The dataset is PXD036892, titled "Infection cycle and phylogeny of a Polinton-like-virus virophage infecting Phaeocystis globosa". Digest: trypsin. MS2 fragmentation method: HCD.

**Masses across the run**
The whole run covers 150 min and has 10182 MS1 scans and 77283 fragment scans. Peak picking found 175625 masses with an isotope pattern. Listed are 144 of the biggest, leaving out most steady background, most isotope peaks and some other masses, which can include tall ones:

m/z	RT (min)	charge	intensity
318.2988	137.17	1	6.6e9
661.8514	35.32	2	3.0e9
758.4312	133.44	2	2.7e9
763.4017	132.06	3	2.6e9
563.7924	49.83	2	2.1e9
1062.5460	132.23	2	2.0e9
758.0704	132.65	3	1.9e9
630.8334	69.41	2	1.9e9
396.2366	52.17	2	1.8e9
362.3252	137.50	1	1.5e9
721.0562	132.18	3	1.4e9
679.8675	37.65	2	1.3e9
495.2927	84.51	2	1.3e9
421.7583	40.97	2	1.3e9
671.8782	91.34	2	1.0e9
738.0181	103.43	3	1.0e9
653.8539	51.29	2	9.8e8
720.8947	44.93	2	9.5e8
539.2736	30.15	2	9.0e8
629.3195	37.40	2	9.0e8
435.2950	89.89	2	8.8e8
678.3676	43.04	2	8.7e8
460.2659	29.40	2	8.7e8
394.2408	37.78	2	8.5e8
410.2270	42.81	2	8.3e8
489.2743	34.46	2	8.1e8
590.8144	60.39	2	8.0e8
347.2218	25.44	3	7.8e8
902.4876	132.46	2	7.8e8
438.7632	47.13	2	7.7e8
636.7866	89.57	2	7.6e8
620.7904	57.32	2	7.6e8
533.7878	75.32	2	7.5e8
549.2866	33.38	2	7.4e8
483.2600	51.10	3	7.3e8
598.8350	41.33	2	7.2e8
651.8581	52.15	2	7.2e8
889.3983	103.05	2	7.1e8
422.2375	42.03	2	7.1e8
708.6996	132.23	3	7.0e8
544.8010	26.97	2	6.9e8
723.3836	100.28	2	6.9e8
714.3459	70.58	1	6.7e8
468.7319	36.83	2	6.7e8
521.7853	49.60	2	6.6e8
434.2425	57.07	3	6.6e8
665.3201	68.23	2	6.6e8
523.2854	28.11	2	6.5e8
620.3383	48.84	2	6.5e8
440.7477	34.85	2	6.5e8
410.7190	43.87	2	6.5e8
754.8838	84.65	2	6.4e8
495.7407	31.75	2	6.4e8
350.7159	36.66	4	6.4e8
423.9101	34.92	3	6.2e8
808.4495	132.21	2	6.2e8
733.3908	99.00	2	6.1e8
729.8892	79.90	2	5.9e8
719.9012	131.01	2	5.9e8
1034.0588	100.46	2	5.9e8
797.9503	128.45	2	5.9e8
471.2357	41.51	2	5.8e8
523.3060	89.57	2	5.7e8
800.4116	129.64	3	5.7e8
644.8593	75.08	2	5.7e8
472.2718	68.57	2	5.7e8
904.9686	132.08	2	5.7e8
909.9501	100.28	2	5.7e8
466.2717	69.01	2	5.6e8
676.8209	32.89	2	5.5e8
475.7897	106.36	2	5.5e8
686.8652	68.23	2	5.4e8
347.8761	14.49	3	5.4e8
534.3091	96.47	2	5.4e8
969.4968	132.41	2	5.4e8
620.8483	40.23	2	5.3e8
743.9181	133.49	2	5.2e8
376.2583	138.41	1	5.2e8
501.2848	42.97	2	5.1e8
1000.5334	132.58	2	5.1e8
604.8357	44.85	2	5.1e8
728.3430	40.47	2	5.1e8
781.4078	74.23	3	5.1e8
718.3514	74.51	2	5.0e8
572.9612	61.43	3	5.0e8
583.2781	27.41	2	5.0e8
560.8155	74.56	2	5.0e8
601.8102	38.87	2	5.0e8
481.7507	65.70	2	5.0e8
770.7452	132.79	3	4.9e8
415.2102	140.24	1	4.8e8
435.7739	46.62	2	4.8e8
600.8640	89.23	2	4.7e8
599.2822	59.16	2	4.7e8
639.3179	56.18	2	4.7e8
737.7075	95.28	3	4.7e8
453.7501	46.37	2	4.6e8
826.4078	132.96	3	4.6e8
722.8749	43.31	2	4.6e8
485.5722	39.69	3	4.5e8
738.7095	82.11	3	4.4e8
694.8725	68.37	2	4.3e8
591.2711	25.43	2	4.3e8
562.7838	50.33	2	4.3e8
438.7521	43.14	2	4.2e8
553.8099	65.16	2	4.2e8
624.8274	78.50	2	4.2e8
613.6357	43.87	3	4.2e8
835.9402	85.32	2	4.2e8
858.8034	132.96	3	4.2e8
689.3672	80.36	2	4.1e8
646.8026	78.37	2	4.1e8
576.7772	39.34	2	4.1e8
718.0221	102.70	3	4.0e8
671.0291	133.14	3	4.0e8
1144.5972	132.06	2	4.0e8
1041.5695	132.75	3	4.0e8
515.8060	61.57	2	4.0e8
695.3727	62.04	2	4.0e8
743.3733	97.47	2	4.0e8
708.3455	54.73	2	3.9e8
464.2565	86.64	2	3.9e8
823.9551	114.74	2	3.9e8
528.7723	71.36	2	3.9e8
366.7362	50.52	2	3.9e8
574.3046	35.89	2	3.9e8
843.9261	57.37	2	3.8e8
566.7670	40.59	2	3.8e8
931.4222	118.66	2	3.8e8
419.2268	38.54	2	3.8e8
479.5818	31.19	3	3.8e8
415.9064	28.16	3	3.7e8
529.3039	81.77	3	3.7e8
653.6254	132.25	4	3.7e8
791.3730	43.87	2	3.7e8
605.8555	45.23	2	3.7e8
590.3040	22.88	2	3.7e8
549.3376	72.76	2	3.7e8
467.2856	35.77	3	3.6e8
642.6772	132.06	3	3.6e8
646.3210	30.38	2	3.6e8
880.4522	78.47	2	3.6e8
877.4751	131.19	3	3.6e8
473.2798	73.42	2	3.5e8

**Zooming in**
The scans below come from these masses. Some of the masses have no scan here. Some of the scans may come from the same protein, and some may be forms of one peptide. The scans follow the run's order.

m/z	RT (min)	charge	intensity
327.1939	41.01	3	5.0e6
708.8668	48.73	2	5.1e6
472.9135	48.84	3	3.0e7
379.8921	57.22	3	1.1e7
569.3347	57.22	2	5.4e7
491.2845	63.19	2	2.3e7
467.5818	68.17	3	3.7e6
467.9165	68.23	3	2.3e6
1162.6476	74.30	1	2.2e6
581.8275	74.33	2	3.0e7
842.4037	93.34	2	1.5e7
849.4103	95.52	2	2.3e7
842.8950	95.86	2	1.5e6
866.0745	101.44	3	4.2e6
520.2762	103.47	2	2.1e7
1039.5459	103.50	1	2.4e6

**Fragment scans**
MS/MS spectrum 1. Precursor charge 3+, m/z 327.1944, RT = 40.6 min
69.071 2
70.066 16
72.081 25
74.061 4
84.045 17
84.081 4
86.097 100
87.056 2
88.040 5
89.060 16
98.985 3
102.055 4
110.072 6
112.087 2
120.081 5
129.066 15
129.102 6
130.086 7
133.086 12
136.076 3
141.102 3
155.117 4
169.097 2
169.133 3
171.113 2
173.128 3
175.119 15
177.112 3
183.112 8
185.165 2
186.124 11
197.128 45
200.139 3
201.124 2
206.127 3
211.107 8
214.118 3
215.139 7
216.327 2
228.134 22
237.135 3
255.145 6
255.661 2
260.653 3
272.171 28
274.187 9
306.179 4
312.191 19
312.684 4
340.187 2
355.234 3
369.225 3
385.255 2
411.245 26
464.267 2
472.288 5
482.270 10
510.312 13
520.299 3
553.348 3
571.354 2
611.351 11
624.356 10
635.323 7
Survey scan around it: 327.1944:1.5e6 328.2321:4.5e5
Fragment matches: 175.119 = y1 +R, 274.187 = y2 +V, 411.245 = y3 +H, 206.127 = y3(2+), 510.312 = y4 +V, 255.661 = y4(2+), 624.356 = y5 +N, 312.684 = y5(2+), 369.225 = y6(2+) +L, 102.055 = a1, 215.139 = a2, 72.081 = immonium V, 84.045 = immonium E-H2O, 86.097 = immonium L/I, 87.056 = immonium N, 110.072 = immonium H, 112.087 = immonium R-NH3
Peptide: EILNVHVR (prob. 99%)

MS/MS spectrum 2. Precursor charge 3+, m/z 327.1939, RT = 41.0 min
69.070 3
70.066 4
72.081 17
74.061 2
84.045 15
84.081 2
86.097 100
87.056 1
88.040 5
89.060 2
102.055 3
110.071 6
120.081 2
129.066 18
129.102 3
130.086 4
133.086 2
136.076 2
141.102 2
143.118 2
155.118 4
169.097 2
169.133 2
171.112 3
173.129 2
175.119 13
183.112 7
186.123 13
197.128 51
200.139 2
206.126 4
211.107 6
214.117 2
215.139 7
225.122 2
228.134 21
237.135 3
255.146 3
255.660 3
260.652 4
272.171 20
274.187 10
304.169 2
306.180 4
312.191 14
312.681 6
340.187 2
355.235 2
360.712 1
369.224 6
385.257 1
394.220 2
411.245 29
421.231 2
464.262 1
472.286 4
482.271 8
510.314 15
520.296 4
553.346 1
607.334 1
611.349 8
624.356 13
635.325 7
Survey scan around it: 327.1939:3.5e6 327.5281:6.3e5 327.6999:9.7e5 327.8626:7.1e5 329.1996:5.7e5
The same precursor as scan 1 and at about the same time. Recurring here: that scan's y2, y3, y3(2+), y4, y4(2+), y5, y5(2+) and y6(2+).
Fragment matches: 175.119 = y1 +R, 274.187 = y2 +V, 411.245 = y3 +H, 206.126 = y3(2+), 510.314 = y4 +V, 255.660 = y4(2+), 624.356 = y5 +N, 312.681 = y5(2+), 369.224 = y6(2+) +L, 394.220 = y3-NH3, 607.334 = y5-NH3, 304.169 = y5-NH3(2+), 360.712 = y6-NH3(2+), 225.122 = b2-H2O, 102.055 = a1, 215.139 = a2, 186.123 = int(NV-CO), 200.139 = int(LN-CO), 214.117 = int(NV), 228.134 = int(LN), 237.135 = int(VH), 464.262 = int(LNVH), 72.081 = immonium V, 84.045 = immonium E-H2O, 86.097 = immonium L/I, 87.056 = immonium N, 110.071 = immonium H
Peptide: EILNVHVR (prob. 99%)

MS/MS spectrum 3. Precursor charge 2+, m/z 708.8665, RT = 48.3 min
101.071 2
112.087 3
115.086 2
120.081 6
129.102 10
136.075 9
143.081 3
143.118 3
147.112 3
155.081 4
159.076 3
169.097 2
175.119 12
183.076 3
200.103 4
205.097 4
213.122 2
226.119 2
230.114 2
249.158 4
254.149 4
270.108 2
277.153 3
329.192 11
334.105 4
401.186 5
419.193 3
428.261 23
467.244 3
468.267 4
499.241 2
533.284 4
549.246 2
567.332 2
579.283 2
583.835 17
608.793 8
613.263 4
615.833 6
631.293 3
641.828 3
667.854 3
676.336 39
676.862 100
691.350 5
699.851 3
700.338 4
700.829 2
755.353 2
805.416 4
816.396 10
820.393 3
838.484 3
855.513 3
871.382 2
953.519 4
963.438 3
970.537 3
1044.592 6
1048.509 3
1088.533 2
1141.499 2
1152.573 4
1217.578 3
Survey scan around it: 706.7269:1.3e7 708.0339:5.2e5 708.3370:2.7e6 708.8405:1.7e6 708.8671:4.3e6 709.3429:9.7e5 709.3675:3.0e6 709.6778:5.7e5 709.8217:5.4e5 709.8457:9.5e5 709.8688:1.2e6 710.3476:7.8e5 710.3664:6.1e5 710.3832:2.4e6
Fragment matches: 175.119 = y1 +R, 329.192 = y3 +PG, 855.513 = y8, 428.261 = y8(2+), 970.537 = y9 +D, 615.833 = y11(2+) +M[+15.9949]L, 334.105 = b3 +ADM[+15.9949], 1088.533 = b10, 468.267 = y4-NH3, 567.332 = y5-NH3, 838.484 = y8-NH3, 953.519 = y9-NH3, 583.835 = y11-CH4SO(2+), 270.108 = b3-CH4SO, 159.076 = a2, 676.862 = precursor-CH4SO(2+), 112.087 = immonium R-NH3
Peptide: ADM[+15.9949]LDSALVRPGR (prob. 99%)

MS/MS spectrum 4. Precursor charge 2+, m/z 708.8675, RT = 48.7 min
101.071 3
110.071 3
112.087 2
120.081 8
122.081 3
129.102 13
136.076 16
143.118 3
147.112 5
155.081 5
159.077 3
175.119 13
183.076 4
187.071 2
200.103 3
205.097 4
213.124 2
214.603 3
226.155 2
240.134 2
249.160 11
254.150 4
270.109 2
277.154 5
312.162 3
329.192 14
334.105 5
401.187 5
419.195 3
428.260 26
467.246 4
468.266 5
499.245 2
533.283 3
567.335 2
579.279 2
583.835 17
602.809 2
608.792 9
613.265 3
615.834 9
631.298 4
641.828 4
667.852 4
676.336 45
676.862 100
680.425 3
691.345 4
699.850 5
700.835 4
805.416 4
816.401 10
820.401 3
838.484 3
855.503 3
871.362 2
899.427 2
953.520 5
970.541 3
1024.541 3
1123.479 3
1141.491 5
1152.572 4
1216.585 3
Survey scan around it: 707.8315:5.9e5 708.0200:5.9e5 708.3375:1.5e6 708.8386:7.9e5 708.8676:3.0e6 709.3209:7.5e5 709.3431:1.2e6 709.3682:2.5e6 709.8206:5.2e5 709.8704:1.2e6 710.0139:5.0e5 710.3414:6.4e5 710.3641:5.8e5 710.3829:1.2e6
The same precursor as scan 3 and at about the same time. Shared peaks include scan 3's b3, y1, y3, y8(2+), y9 and y11(2+).
Fragment matches: 175.119 = y1 +R, 329.192 = y3 +PG, 428.260 = y8(2+), 970.541 = y9 +D, 615.834 = y11(2+) +M[+15.9949]L, 187.071 = b2 +AD, 334.105 = b3 +M[+15.9949], 312.162 = y3-NH3, 468.266 = y4-NH3, 567.335 = y5-NH3, 680.425 = y6-NH3, 838.484 = y8-NH3, 953.520 = y9-NH3, 583.835 = y11-CH4SO(2+), 270.109 = b3-CH4SO, 1024.541 = b10-CH4SO, 159.077 = a2, 676.862 = precursor-CH4SO(2+), 112.087 = immonium R-NH3
Peptide: ADM[+15.9949]LDSALVRPGR (prob. 99%)

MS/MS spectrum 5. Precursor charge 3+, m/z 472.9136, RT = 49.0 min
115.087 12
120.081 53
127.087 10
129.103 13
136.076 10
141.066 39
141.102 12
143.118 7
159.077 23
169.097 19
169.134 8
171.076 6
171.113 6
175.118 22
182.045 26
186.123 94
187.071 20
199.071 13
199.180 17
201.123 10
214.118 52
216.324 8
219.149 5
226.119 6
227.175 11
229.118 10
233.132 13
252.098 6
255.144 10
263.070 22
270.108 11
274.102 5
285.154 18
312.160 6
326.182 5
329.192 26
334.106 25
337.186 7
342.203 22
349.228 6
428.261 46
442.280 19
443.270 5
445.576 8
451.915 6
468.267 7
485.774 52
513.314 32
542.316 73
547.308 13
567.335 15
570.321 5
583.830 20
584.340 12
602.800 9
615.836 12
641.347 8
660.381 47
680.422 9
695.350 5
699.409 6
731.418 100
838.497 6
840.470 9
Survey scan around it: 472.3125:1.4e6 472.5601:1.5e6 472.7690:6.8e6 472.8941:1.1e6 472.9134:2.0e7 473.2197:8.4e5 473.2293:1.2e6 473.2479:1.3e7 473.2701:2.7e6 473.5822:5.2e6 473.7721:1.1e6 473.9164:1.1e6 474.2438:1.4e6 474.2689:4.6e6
Same neutral mass as scan 3, at another charge. Shared peaks include that scan's b3, y1, y3, y8(2+) and y11(2+).
Fragment matches: 175.118 = y1 +R, 329.192 = y3 +PG, 349.228 = y6(2+) +LVR, 428.261 = y8(2+) +SA, 485.774 = y9(2+) +D, 542.316 = y10(2+) +L, 615.836 = y11(2+) +M[+15.9949], 187.071 = b2 +AD, 334.106 = b3 +M[+15.9949], 468.267 = y4-NH3, 567.335 = y5-NH3, 680.422 = y6-NH3, 583.830 = y11-CH4SO(2+), 270.108 = b3-CH4SO, 159.077 = a2, 274.102 = int(DSA)
Peptide: ADM[+15.9949]LDSALVRPGR (prob. 99%)

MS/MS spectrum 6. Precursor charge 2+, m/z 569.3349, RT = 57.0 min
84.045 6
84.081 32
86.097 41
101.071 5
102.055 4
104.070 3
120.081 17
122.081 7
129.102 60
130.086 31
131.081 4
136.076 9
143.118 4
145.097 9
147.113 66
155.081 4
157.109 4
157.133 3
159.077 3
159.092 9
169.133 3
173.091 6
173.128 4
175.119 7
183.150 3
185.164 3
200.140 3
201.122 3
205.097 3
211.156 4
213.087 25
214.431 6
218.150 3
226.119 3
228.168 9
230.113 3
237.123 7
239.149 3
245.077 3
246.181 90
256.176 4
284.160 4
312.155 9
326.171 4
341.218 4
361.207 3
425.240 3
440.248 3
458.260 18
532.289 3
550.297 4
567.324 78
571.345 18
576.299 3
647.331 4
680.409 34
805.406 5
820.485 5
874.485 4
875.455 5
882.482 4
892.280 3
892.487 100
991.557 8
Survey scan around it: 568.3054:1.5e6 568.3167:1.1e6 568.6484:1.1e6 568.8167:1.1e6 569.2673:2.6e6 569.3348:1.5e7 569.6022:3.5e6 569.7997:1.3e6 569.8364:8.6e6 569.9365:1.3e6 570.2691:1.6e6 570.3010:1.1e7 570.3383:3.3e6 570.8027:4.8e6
Fragment matches: 147.113 = y1 +K, 246.181 = y2 +V, 361.207 = y3 +D, 458.260 = y4 +P, 571.345 = y5 +L, 256.176 = b2 +RV, 567.324 = b5 +PVD, 680.409 = b6 +L, 892.487 = b8 +PD, 991.557 = b9 +V, 129.102 = y1-H2O, 130.086 = y1-NH3, 228.168 = y2-H2O, 440.248 = y4-H2O, 239.149 = b2-NH3, 550.297 = b5-NH3, 875.455 = b8-NH3, 213.087 = int(PD), 312.155 = int(PVD), 326.171 = int(DLP), 425.240 = int(PVDL), 84.081 = immonium K-NH3, 86.097 = immonium L/I
Peptide: RVPVDLPDVK (prob. 99%)

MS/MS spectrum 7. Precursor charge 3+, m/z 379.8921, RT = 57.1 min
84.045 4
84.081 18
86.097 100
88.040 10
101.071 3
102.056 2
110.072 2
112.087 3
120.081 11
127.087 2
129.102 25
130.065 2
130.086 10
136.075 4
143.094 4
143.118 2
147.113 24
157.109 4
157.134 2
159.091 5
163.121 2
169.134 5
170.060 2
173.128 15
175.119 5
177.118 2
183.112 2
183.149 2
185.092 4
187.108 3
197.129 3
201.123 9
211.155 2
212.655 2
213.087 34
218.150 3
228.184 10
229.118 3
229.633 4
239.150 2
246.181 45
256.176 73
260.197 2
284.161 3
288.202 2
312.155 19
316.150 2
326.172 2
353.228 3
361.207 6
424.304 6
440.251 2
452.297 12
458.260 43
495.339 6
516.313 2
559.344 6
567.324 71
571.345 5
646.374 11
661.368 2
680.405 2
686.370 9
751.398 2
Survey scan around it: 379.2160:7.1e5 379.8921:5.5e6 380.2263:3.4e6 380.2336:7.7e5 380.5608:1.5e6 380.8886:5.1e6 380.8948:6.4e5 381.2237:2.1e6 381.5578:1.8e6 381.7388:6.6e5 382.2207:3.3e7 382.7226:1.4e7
Same neutral mass as scan 6, in a different charge state and at about the same time. The peaks in common include that scan's b2, b5, b6, y1, y2, y3, y4 and y5.
Fragment matches: 147.113 = y1 +K, 246.181 = y2 +V, 361.207 = y3 +D, 458.260 = y4 +P, 229.633 = y4(2+), 571.345 = y5 +L, 686.370 = y6 +D, 256.176 = b2 +RV, 353.228 = b3 +P, 177.118 = b3(2+), 452.297 = b4 +V, 567.324 = b5 +D, 680.405 = b6 +L, 129.102 = y1-H2O, 130.086 = y1-NH3, 440.251 = y4-H2O, 239.150 = b2-NH3, 120.081 = b2-NH3(2+), 228.184 = a2, 424.304 = a4, 169.134 = int(VP-CO), 185.092 = int(PD-CO), 197.129 = int(VP), 201.123 = int(DL-CO), 213.087 = int(PD), 229.118 = int(DL), 312.155 = int(PVD), 326.172 = int(DLP), 84.081 = immonium K-NH3, 86.097 = immonium L/I, 88.040 = immonium D, 112.087 = immonium R-NH3
Peptide: RVPVDLPDVK (prob. 99%)

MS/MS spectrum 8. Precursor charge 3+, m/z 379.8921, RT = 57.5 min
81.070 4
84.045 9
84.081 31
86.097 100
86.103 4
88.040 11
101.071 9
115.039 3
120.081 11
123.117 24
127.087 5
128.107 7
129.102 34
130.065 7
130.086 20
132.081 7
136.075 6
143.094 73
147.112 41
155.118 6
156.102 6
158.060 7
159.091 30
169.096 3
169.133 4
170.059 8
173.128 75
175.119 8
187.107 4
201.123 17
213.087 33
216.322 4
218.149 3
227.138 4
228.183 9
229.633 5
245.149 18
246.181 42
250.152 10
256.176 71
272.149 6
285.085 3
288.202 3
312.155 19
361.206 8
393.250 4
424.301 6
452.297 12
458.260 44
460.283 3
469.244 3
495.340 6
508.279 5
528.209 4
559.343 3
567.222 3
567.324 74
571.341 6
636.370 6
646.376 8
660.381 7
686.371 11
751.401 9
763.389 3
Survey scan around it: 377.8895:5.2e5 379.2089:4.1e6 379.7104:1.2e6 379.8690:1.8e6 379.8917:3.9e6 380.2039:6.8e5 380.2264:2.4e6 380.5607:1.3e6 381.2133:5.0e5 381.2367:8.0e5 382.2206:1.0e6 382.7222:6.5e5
Same precursor as scan 7 and at about the same time. Shared peaks include that scan's b5, y1, y2, y3, y4, y4(2+), y5 and y6.
Fragment matches: 147.112 = y1 +K, 246.181 = y2 +V, 361.206 = y3 +D, 458.260 = y4 +P, 229.633 = y4(2+), 571.341 = y5 +L, 686.371 = y6 +D, 256.176 = b2 +RV, 452.297 = b4 +PV, 567.324 = b5 +D, 129.102 = y1-H2O, 130.086 = y1-NH3, 120.081 = b2-NH3(2+), 228.183 = a2, 424.301 = a4, 213.087 = int(PD), 312.155 = int(PVD), 84.081 = immonium K-NH3, 86.097 = immonium L/I, 88.040 = immonium D
Peptide: RVPVDLPDVK (prob. 99%)
Probably co-isolated: TVWDKDFVK, 3+, precursor 379.87. Ions: 201.123 = b2, 393.250 = y3, 508.279 = y4, 636.370 = y5, 751.401 = y6

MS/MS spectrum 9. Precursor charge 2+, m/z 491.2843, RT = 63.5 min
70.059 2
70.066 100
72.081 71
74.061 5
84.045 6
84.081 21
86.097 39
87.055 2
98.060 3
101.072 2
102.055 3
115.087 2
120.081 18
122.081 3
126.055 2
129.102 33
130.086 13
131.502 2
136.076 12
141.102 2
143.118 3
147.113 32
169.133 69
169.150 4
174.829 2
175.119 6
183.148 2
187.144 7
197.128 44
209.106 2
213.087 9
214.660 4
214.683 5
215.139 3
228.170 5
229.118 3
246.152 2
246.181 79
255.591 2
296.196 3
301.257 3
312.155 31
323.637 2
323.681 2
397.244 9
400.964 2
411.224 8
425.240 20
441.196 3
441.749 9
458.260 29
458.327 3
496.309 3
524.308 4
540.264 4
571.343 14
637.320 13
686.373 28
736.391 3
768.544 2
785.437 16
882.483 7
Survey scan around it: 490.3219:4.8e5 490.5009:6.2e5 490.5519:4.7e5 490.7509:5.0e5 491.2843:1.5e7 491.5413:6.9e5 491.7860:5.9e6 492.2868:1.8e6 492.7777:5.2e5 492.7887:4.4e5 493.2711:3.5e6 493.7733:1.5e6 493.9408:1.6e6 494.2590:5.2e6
Compared with scan 7, the neutral mass is about 156.10 Da lighter. Recurring here: scan 7's y1, y2, y4, y5 and y6. Shifted by that mass: that scan's b3 to 197.128 (b2 here), b4 to 296.196 (b3 here), b5 to 411.224 (b4 here), b6 to 524.308 (b5 here).
Fragment matches: 147.113 = y1 +K, 246.181 = y2 +V, 458.260 = y4 +PD, 571.343 = y5 +L, 686.373 = y6 +D, 785.437 = y7 +V, 882.483 = y8 +P, 441.749 = y8(2+), 197.128 = b2 +VP, 296.196 = b3 +V, 411.224 = b4 +D, 524.308 = b5 +L, 736.391 = b7 +PD, 129.102 = y1-H2O, 130.086 = y1-NH3, 228.170 = y2-H2O, 169.133 = a2, 496.309 = a5, 213.087 = int(PD), 229.118 = int(DL), 312.155 = int(PVD), 425.240 = int(PVDL), 441.196 = int(DLPD), 637.320 = int(PVDLPD), 70.066 = immonium P, 72.081 = immonium V, 84.081 = immonium K-NH3, 86.097 = immonium L/I
Peptide: VPVDLPDVK (prob. 99%)

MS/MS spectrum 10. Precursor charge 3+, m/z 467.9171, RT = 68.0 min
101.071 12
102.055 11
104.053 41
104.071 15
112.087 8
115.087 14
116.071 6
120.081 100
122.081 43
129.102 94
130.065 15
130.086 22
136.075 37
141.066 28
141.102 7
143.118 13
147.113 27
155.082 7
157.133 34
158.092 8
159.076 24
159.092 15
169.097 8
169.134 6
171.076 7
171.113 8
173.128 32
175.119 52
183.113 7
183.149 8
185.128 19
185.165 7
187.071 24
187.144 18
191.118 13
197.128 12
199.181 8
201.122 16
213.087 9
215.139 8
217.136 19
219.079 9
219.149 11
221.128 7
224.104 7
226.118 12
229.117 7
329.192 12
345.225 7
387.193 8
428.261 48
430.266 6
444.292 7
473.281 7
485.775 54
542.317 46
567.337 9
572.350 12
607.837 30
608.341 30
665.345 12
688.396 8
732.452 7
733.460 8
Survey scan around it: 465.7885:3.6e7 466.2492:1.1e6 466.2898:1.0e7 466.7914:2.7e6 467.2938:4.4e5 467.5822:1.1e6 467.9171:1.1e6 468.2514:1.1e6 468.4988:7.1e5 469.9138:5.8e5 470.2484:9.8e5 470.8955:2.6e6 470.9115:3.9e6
Fragment matches: 175.119 = y1 +R, 329.192 = y3 +PG, 428.261 = y8(2+), 485.775 = y9(2+) +D, 542.317 = y10(2+) +L, 607.837 = y11(2+) +M, 665.345 = y12(2+) +D, 187.071 = b2 +AD, 158.092 = y1-NH3, 567.337 = y5-NH3, 159.076 = a2, 104.053 = immonium M, 112.087 = immonium R-NH3, 608.341 = y11(2+) isotope
Peptide: ADMLDSALVRPGR as its M+1 isotope (prob. 99%)

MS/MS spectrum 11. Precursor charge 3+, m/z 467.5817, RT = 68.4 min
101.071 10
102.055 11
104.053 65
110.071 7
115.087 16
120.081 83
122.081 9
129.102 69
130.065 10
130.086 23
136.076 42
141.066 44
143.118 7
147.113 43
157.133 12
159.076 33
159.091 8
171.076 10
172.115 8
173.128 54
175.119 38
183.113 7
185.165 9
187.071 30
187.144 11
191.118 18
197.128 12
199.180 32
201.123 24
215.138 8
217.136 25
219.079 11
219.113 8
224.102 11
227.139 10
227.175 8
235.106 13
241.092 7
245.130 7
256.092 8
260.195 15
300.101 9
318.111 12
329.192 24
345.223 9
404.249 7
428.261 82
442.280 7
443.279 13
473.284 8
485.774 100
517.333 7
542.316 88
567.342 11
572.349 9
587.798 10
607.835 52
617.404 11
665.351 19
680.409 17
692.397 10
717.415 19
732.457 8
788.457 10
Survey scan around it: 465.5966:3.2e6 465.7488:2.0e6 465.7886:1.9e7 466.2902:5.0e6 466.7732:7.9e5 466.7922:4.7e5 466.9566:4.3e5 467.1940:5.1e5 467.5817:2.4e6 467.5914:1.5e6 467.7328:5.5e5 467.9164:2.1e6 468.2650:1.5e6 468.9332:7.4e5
Compared with scan 3, this peptide measures about 16.00 Da lighter. Shared peaks include that scan's y1, y3 and y8(2+). Moved by the same mass, divided by the ion's charge: that scan's b3 to 318.111, y11(2+) to 607.835.
Fragment matches: 175.119 = y1 +R, 329.192 = y3 +PG, 428.261 = y8(2+), 485.774 = y9(2+) +D, 542.316 = y10(2+) +L, 607.835 = y11(2+) +M, 665.351 = y12(2+) +D, 187.071 = b2 +AD, 318.111 = b3 +M, 300.101 = b3-H2O, 159.076 = a2, 217.136 = int(ML-CO), 245.130 = int(ML), 104.053 = immonium M
Peptide: ADMLDSALVRPGR (prob. 99%)

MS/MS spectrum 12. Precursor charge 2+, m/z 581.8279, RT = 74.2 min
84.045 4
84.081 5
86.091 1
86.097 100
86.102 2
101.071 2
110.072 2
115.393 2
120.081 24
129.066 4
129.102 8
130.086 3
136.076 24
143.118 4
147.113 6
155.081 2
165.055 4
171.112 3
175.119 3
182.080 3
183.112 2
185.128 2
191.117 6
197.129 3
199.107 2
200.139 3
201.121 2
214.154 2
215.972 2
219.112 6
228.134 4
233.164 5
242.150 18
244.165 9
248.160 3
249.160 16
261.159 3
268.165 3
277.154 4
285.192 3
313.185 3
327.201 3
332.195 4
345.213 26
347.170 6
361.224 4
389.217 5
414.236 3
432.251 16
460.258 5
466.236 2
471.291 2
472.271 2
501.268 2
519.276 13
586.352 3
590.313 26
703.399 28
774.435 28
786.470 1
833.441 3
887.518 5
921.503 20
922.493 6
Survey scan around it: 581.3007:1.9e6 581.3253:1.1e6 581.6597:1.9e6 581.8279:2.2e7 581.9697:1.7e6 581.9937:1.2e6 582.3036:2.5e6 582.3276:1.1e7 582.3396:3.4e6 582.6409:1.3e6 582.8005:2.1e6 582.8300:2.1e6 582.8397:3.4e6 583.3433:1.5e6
Fragment matches: 147.113 = y1 +K, 248.160 = y2 +T, 345.213 = y3 +P, 519.276 = y5 +SS, 590.313 = y6 +A, 703.399 = y7 +I, 774.435 = y8 +A, 921.503 = y9 +F, 129.066 = b2 +AG, 242.150 = b3 +I, 389.217 = b4 +F, 460.258 = b5 +A, 129.102 = y1-H2O, 130.086 = y1-NH3, 327.201 = y3-H2O, 414.236 = y4-H2O, 501.268 = y5-H2O, 101.071 = a2, 214.154 = a3, 361.224 = a4, 143.118 = int(GI-CO), 171.112 = int(GI), 185.128 = int(AI), 191.117 = int(FA-CO), 199.107 = int(PT), 219.112 = int(FA), 233.164 = int(IF-CO), 261.159 = int(IF), 332.195 = int(IFA), 84.081 = immonium K-NH3, 86.097 = immonium L/I, 120.081 = immonium F
Peptide: AGIFAIASSPTK (prob. 99%)

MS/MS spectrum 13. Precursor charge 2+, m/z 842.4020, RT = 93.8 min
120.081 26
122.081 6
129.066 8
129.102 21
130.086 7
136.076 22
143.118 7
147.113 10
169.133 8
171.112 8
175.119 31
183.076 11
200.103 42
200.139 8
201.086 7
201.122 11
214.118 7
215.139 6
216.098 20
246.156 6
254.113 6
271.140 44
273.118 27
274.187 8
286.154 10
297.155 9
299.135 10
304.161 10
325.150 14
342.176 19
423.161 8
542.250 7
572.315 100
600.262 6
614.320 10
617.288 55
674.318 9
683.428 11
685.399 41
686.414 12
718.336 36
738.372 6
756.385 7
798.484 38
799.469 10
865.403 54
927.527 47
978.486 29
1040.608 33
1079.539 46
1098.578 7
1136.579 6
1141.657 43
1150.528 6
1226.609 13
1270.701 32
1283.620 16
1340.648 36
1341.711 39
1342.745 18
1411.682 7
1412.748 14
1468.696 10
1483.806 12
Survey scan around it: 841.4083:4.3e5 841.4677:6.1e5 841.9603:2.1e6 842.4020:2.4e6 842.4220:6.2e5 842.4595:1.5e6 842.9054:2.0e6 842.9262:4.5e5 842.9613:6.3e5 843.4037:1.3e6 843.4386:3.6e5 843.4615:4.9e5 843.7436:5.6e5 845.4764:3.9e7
Fragment matches: 175.119 = y1 +R, 304.161 = y2 +E, 617.288 = y5 +PSE, 718.336 = y6 +T, 865.403 = y7 +F, 978.486 = y8 +L, 1079.539 = y9 +T, 1226.609 = y10 +F, 1283.620 = y11 +G, 1340.648 = y12 +G, 1411.682 = y13 +A, 1468.696 = y14 +G, 216.098 = b2 +TN, 273.118 = b3 +G, 286.154 = y2-H2O, 600.262 = y5-NH3, 120.081 = immonium F
Peptide: TNGAGGFTLFTPSEER (prob. 99%)

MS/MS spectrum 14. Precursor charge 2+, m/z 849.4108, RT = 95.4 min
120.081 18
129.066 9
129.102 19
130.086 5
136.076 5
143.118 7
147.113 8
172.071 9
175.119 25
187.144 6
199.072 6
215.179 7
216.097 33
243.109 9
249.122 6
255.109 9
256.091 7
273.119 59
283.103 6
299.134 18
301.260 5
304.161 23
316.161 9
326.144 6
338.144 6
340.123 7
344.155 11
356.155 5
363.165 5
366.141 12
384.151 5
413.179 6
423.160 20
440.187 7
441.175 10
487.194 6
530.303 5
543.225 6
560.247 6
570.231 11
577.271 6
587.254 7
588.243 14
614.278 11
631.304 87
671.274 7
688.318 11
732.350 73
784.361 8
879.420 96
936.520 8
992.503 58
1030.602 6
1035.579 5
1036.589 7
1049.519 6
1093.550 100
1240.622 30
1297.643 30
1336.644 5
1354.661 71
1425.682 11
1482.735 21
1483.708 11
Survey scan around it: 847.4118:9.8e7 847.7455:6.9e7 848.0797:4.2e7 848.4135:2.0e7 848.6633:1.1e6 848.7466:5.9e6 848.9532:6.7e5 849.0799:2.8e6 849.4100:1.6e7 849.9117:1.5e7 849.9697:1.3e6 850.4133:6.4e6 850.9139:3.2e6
Against scan 13, this peptide measures about 14.02 Da heavier. Recurring here: that scan's b2, b3, y1 and y2. Shifted by that mass: that scan's y5 to 631.304, y6 to 732.350, y7 to 879.420, y8 to 992.503, y9 to 1093.550.
Fragment matches: 175.119 = y1 +R, 304.161 = y2 +E, 631.304 = y5 +PSE[+14.0157], 732.350 = y6 +T, 879.420 = y7 +F, 992.503 = y8 +L, 1093.550 = y9 +T, 1240.622 = y10 +F, 1297.643 = y11 +G, 1354.661 = y12 +G, 216.097 = b2 +TN, 273.119 = b3 +G, 344.155 = b4 +A, 614.278 = y5-NH3, 1336.644 = y12-H2O, 199.072 = b2-NH3, 255.109 = b3-H2O, 256.091 = b3-NH3, 326.144 = b4-H2O, 384.151 = b5-NH3, 440.187 = b6-H2O, 441.175 = b6-NH3, 587.254 = b7-H2O, 588.243 = b7-NH3, 316.161 = a4, 129.066 = int(GA), 172.071 = int(NG), 243.109 = int(NGA), 249.122 = int(FT), 363.165 = int(GGFT), 120.081 = immonium F
Peptide: TNGAGGFTLFTPSE[+14.0157]ER (prob. 80%)

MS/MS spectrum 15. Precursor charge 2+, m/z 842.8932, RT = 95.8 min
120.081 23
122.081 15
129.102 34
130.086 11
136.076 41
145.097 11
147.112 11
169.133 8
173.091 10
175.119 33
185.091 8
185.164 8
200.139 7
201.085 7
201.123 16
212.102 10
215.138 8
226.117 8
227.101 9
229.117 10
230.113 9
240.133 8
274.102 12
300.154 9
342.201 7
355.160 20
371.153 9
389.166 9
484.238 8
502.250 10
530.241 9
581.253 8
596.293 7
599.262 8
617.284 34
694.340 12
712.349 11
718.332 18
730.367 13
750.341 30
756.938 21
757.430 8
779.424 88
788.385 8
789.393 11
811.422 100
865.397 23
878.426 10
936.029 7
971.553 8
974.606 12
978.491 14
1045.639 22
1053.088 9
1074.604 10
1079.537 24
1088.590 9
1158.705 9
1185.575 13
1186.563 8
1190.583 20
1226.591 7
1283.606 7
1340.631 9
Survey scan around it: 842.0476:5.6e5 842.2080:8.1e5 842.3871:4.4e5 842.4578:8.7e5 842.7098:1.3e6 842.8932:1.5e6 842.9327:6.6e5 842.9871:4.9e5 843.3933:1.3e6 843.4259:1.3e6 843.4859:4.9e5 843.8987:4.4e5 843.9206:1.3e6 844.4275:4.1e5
Compared with scan 13, the neutral mass is about 0.98 Da heavier. The peaks in common include that scan's y5, y6, y7, y8, y9, y10, y11 and y12. Moved by the same mass: that scan's b3 to 274.102.
Fragment matches: 175.119 = y1 +R, 617.284 = y5, 718.332 = y6 +T, 865.397 = y7 +F, 978.491 = y8 +L, 1079.537 = y9 +T, 1226.591 = y10 +F, 1283.606 = y11 +G, 1340.631 = y12 +G, 274.102 = b3 +TN[+0.9840]G, 120.081 = immonium F
Peptide: TN[+0.9840]GAGGFTLFTPSEER (prob. 98%)

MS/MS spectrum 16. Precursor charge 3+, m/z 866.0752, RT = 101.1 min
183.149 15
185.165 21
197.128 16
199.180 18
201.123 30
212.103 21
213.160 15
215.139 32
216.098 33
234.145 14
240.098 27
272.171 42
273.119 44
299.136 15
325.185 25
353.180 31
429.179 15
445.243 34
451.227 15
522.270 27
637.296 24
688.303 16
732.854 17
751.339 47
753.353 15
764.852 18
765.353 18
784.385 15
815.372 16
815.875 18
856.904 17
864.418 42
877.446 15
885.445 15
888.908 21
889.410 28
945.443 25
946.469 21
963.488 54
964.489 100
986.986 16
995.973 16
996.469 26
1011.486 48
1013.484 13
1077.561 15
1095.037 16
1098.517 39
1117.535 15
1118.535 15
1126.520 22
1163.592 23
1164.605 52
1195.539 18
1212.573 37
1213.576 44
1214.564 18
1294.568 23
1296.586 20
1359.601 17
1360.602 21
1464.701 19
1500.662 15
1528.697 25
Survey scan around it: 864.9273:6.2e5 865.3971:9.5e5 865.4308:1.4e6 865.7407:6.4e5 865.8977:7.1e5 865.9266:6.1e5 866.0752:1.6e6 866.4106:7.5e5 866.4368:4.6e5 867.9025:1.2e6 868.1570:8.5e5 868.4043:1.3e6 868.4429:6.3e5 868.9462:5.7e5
Fragment matches: 234.145 = y2 +SK, 688.303 = y6, 1528.697 = y13, 764.852 = y13(2+), 815.372 = y14(2+) +T, 888.908 = y15(2+) +F, 945.443 = y16(2+) +L, 995.973 = y17(2+) +T, 1126.520 = y20(2+) +GGF, 216.098 = b2 +TN, 273.119 = b3 +G, 1464.701 = y13-CH4SO, 732.854 = y13-CH4SO(2+), 856.904 = y15-CH4SO(2+), 1117.535 = y20-H2O(2+), 765.353 = y13(2+) isotope, 815.875 = y14(2+) isotope, 889.410 = y15(2+) isotope, 996.469 = y17(2+) isotope
Peptide: TNGAGGFTLFTPSEERLESGM[+15.9949]YSK as its M+1 isotope (prob. 85%)

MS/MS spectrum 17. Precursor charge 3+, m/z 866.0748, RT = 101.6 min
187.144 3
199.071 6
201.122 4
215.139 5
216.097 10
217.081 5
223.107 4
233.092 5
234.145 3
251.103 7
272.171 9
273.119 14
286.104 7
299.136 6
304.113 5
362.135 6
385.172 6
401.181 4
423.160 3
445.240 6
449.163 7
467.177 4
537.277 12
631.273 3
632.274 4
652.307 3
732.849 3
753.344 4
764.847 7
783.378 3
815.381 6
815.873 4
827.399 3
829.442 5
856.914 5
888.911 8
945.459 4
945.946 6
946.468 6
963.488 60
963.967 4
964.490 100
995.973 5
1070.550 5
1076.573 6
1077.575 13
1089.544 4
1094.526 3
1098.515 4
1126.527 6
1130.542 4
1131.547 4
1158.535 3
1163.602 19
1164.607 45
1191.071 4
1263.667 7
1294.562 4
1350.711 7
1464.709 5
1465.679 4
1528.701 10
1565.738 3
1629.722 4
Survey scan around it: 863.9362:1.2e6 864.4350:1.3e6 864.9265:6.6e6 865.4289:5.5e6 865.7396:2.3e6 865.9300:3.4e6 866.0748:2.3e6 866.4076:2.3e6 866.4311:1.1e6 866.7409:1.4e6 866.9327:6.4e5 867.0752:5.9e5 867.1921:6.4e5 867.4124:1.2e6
Fragment matches: 234.145 = y2 +SK, 1528.701 = y13, 764.847 = y13(2+), 1629.722 = y14 +T, 815.381 = y14(2+), 888.911 = y15(2+) +F, 945.459 = y16(2+) +L, 995.973 = y17(2+) +T, 1126.527 = y20(2+) +GGF, 216.097 = b2 +TN, 273.119 = b3 +G, 401.181 = b5 +AG, 753.344 = y7-CH4SO, 732.849 = y13-CH4SO(2+), 1565.738 = y14-CH4SO, 783.378 = y14-CH4SO(2+), 856.914 = y15-CH4SO(2+), 1094.526 = y20-CH4SO(2+), 199.071 = b2-NH3, 945.946 = b18-NH3(2+)
Peptide: TNGAGGFTLFTPSEERLESGM[+15.9949]YSK as its M+1 isotope (prob. 85%); or TNGAGGFTLFTP[+15.9949]SEERLESGMYSK as its M+1 isotope (prob. 5%)
Localization is not certain.

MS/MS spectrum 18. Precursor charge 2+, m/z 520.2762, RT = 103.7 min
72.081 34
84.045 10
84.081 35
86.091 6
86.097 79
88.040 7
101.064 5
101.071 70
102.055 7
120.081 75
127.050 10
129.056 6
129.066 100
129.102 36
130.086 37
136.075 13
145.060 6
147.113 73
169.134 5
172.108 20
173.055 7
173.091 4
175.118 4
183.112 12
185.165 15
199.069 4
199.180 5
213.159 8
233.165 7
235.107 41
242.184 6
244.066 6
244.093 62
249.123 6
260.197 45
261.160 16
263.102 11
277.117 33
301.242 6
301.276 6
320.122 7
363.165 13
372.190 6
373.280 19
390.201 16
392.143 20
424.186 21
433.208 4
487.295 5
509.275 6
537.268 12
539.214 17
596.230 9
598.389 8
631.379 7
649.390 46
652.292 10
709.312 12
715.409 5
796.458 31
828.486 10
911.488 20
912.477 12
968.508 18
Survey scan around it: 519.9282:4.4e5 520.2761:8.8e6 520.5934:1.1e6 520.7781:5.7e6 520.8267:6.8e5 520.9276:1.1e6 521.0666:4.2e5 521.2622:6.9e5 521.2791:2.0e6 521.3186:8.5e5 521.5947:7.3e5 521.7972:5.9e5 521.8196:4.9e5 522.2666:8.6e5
Fragment matches: 147.113 = y1 +K, 260.197 = y2 +I, 373.280 = y3 +L, 649.390 = y5 +EF, 796.458 = y6 +F, 911.488 = y7 +D, 968.508 = y8 +G, 129.066 = b2 +AG, 244.093 = b3 +D, 129.102 = y1-H2O, 130.086 = y1-NH3, 242.184 = y2-H2O, 631.379 = y5-H2O, 101.071 = a2, 145.060 = int(GD-CO), 173.055 = int(GD), 233.165 = int(FL-CO), 235.107 = int(DF-CO), 249.123 = int(FE-CO), 261.160 = int(FL), 263.102 = int(DF), 277.117 = int(FE), 320.122 = int(GDF), 372.190 = int(EFL-H2O), 390.201 = int(EFL), 392.143 = int(DFE), 424.186 = int(FEF), 537.268 = int(FEFL), 539.214 = int(DFEF), 84.045 = immonium E-H2O, 84.081 = immonium K-NH3, 86.097 = immonium L/I, 88.040 = immonium D, 102.055 = immonium E, 120.081 = immonium F
Peptide: AGDFEFLIK (prob. 99%)

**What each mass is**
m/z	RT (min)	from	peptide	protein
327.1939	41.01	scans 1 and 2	EILNVHVR	AAA+ ATPase domain-containing protein (A0A7S0HTR0)
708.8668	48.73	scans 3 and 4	ADM[+15.9949]LDSALVRPGR	AAA+ ATPase domain-containing protein (A0A7S0HTR0)
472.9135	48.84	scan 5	ADM[+15.9949]LDSALVRPGR	AAA+ ATPase domain-containing protein (A0A7S0HTR0)
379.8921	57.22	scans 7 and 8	RVPVDLPDVK	AAA+ ATPase domain-containing protein (A0A7S0HTR0)
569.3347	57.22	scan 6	RVPVDLPDVK	AAA+ ATPase domain-containing protein (A0A7S0HTR0)
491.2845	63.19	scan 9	VPVDLPDVK	AAA+ ATPase domain-containing protein (A0A7S0HTR0)
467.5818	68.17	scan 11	ADMLDSALVRPGR	AAA+ ATPase domain-containing protein (A0A7S0HTR0)
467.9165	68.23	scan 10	ADMLDSALVRPGR as its M+1 isotope	AAA+ ATPase domain-containing protein (A0A7S0HTR0)
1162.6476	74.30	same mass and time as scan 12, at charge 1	AGIFAIASSPTK	FAD-binding FR-type domain-containing protein (A0A7S0I6K3)
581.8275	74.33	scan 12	AGIFAIASSPTK	FAD-binding FR-type domain-containing protein (A0A7S0I6K3)
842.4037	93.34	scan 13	TNGAGGFTLFTPSEER	AAA+ ATPase domain-containing protein (A0A7S0HTR0)
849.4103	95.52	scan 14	TNGAGGFTLFTPSE[+14.0157]ER (uncertain)	AAA+ ATPase domain-containing protein (A0A7S0HTR0), if the peptide is right
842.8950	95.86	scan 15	TN[+0.9840]GAGGFTLFTPSEER	AAA+ ATPase domain-containing protein (A0A7S0HTR0)
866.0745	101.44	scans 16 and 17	TNGAGGFTLFTPSEERLESGM[+15.9949]YSK as its M+1 isotope	AAA+ ATPase domain-containing protein (A0A7S0HTR0)
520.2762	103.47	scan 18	AGDFEFLIK	FAD-binding FR-type domain-containing protein (A0A7S0I6K3)
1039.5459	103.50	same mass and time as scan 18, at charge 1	AGDFEFLIK	FAD-binding FR-type domain-containing protein (A0A7S0I6K3)

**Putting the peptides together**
- Scans 1, 2, 3, 4, 5, 6, 7, 8, 9, 10, 11, 13, 15, 16 and 17: 6 peptides of AAA+ ATPase domain-containing protein (PANT1444_LOCUS16440, A0A7S0HTR0, Phaeocystis antarctica). These scans cover residues 46-58, 62-71, 75-82 and 186-209 of its 360 residues. Scan 14 may belong here too.
- Scans 12 and 18: 2 peptides of FAD-binding FR-type domain-containing protein (PANT1444_LOCUS22166, A0A7S0I6K3, Phaeocystis antarctica). These scans cover residues 102-122 of its 285 residues.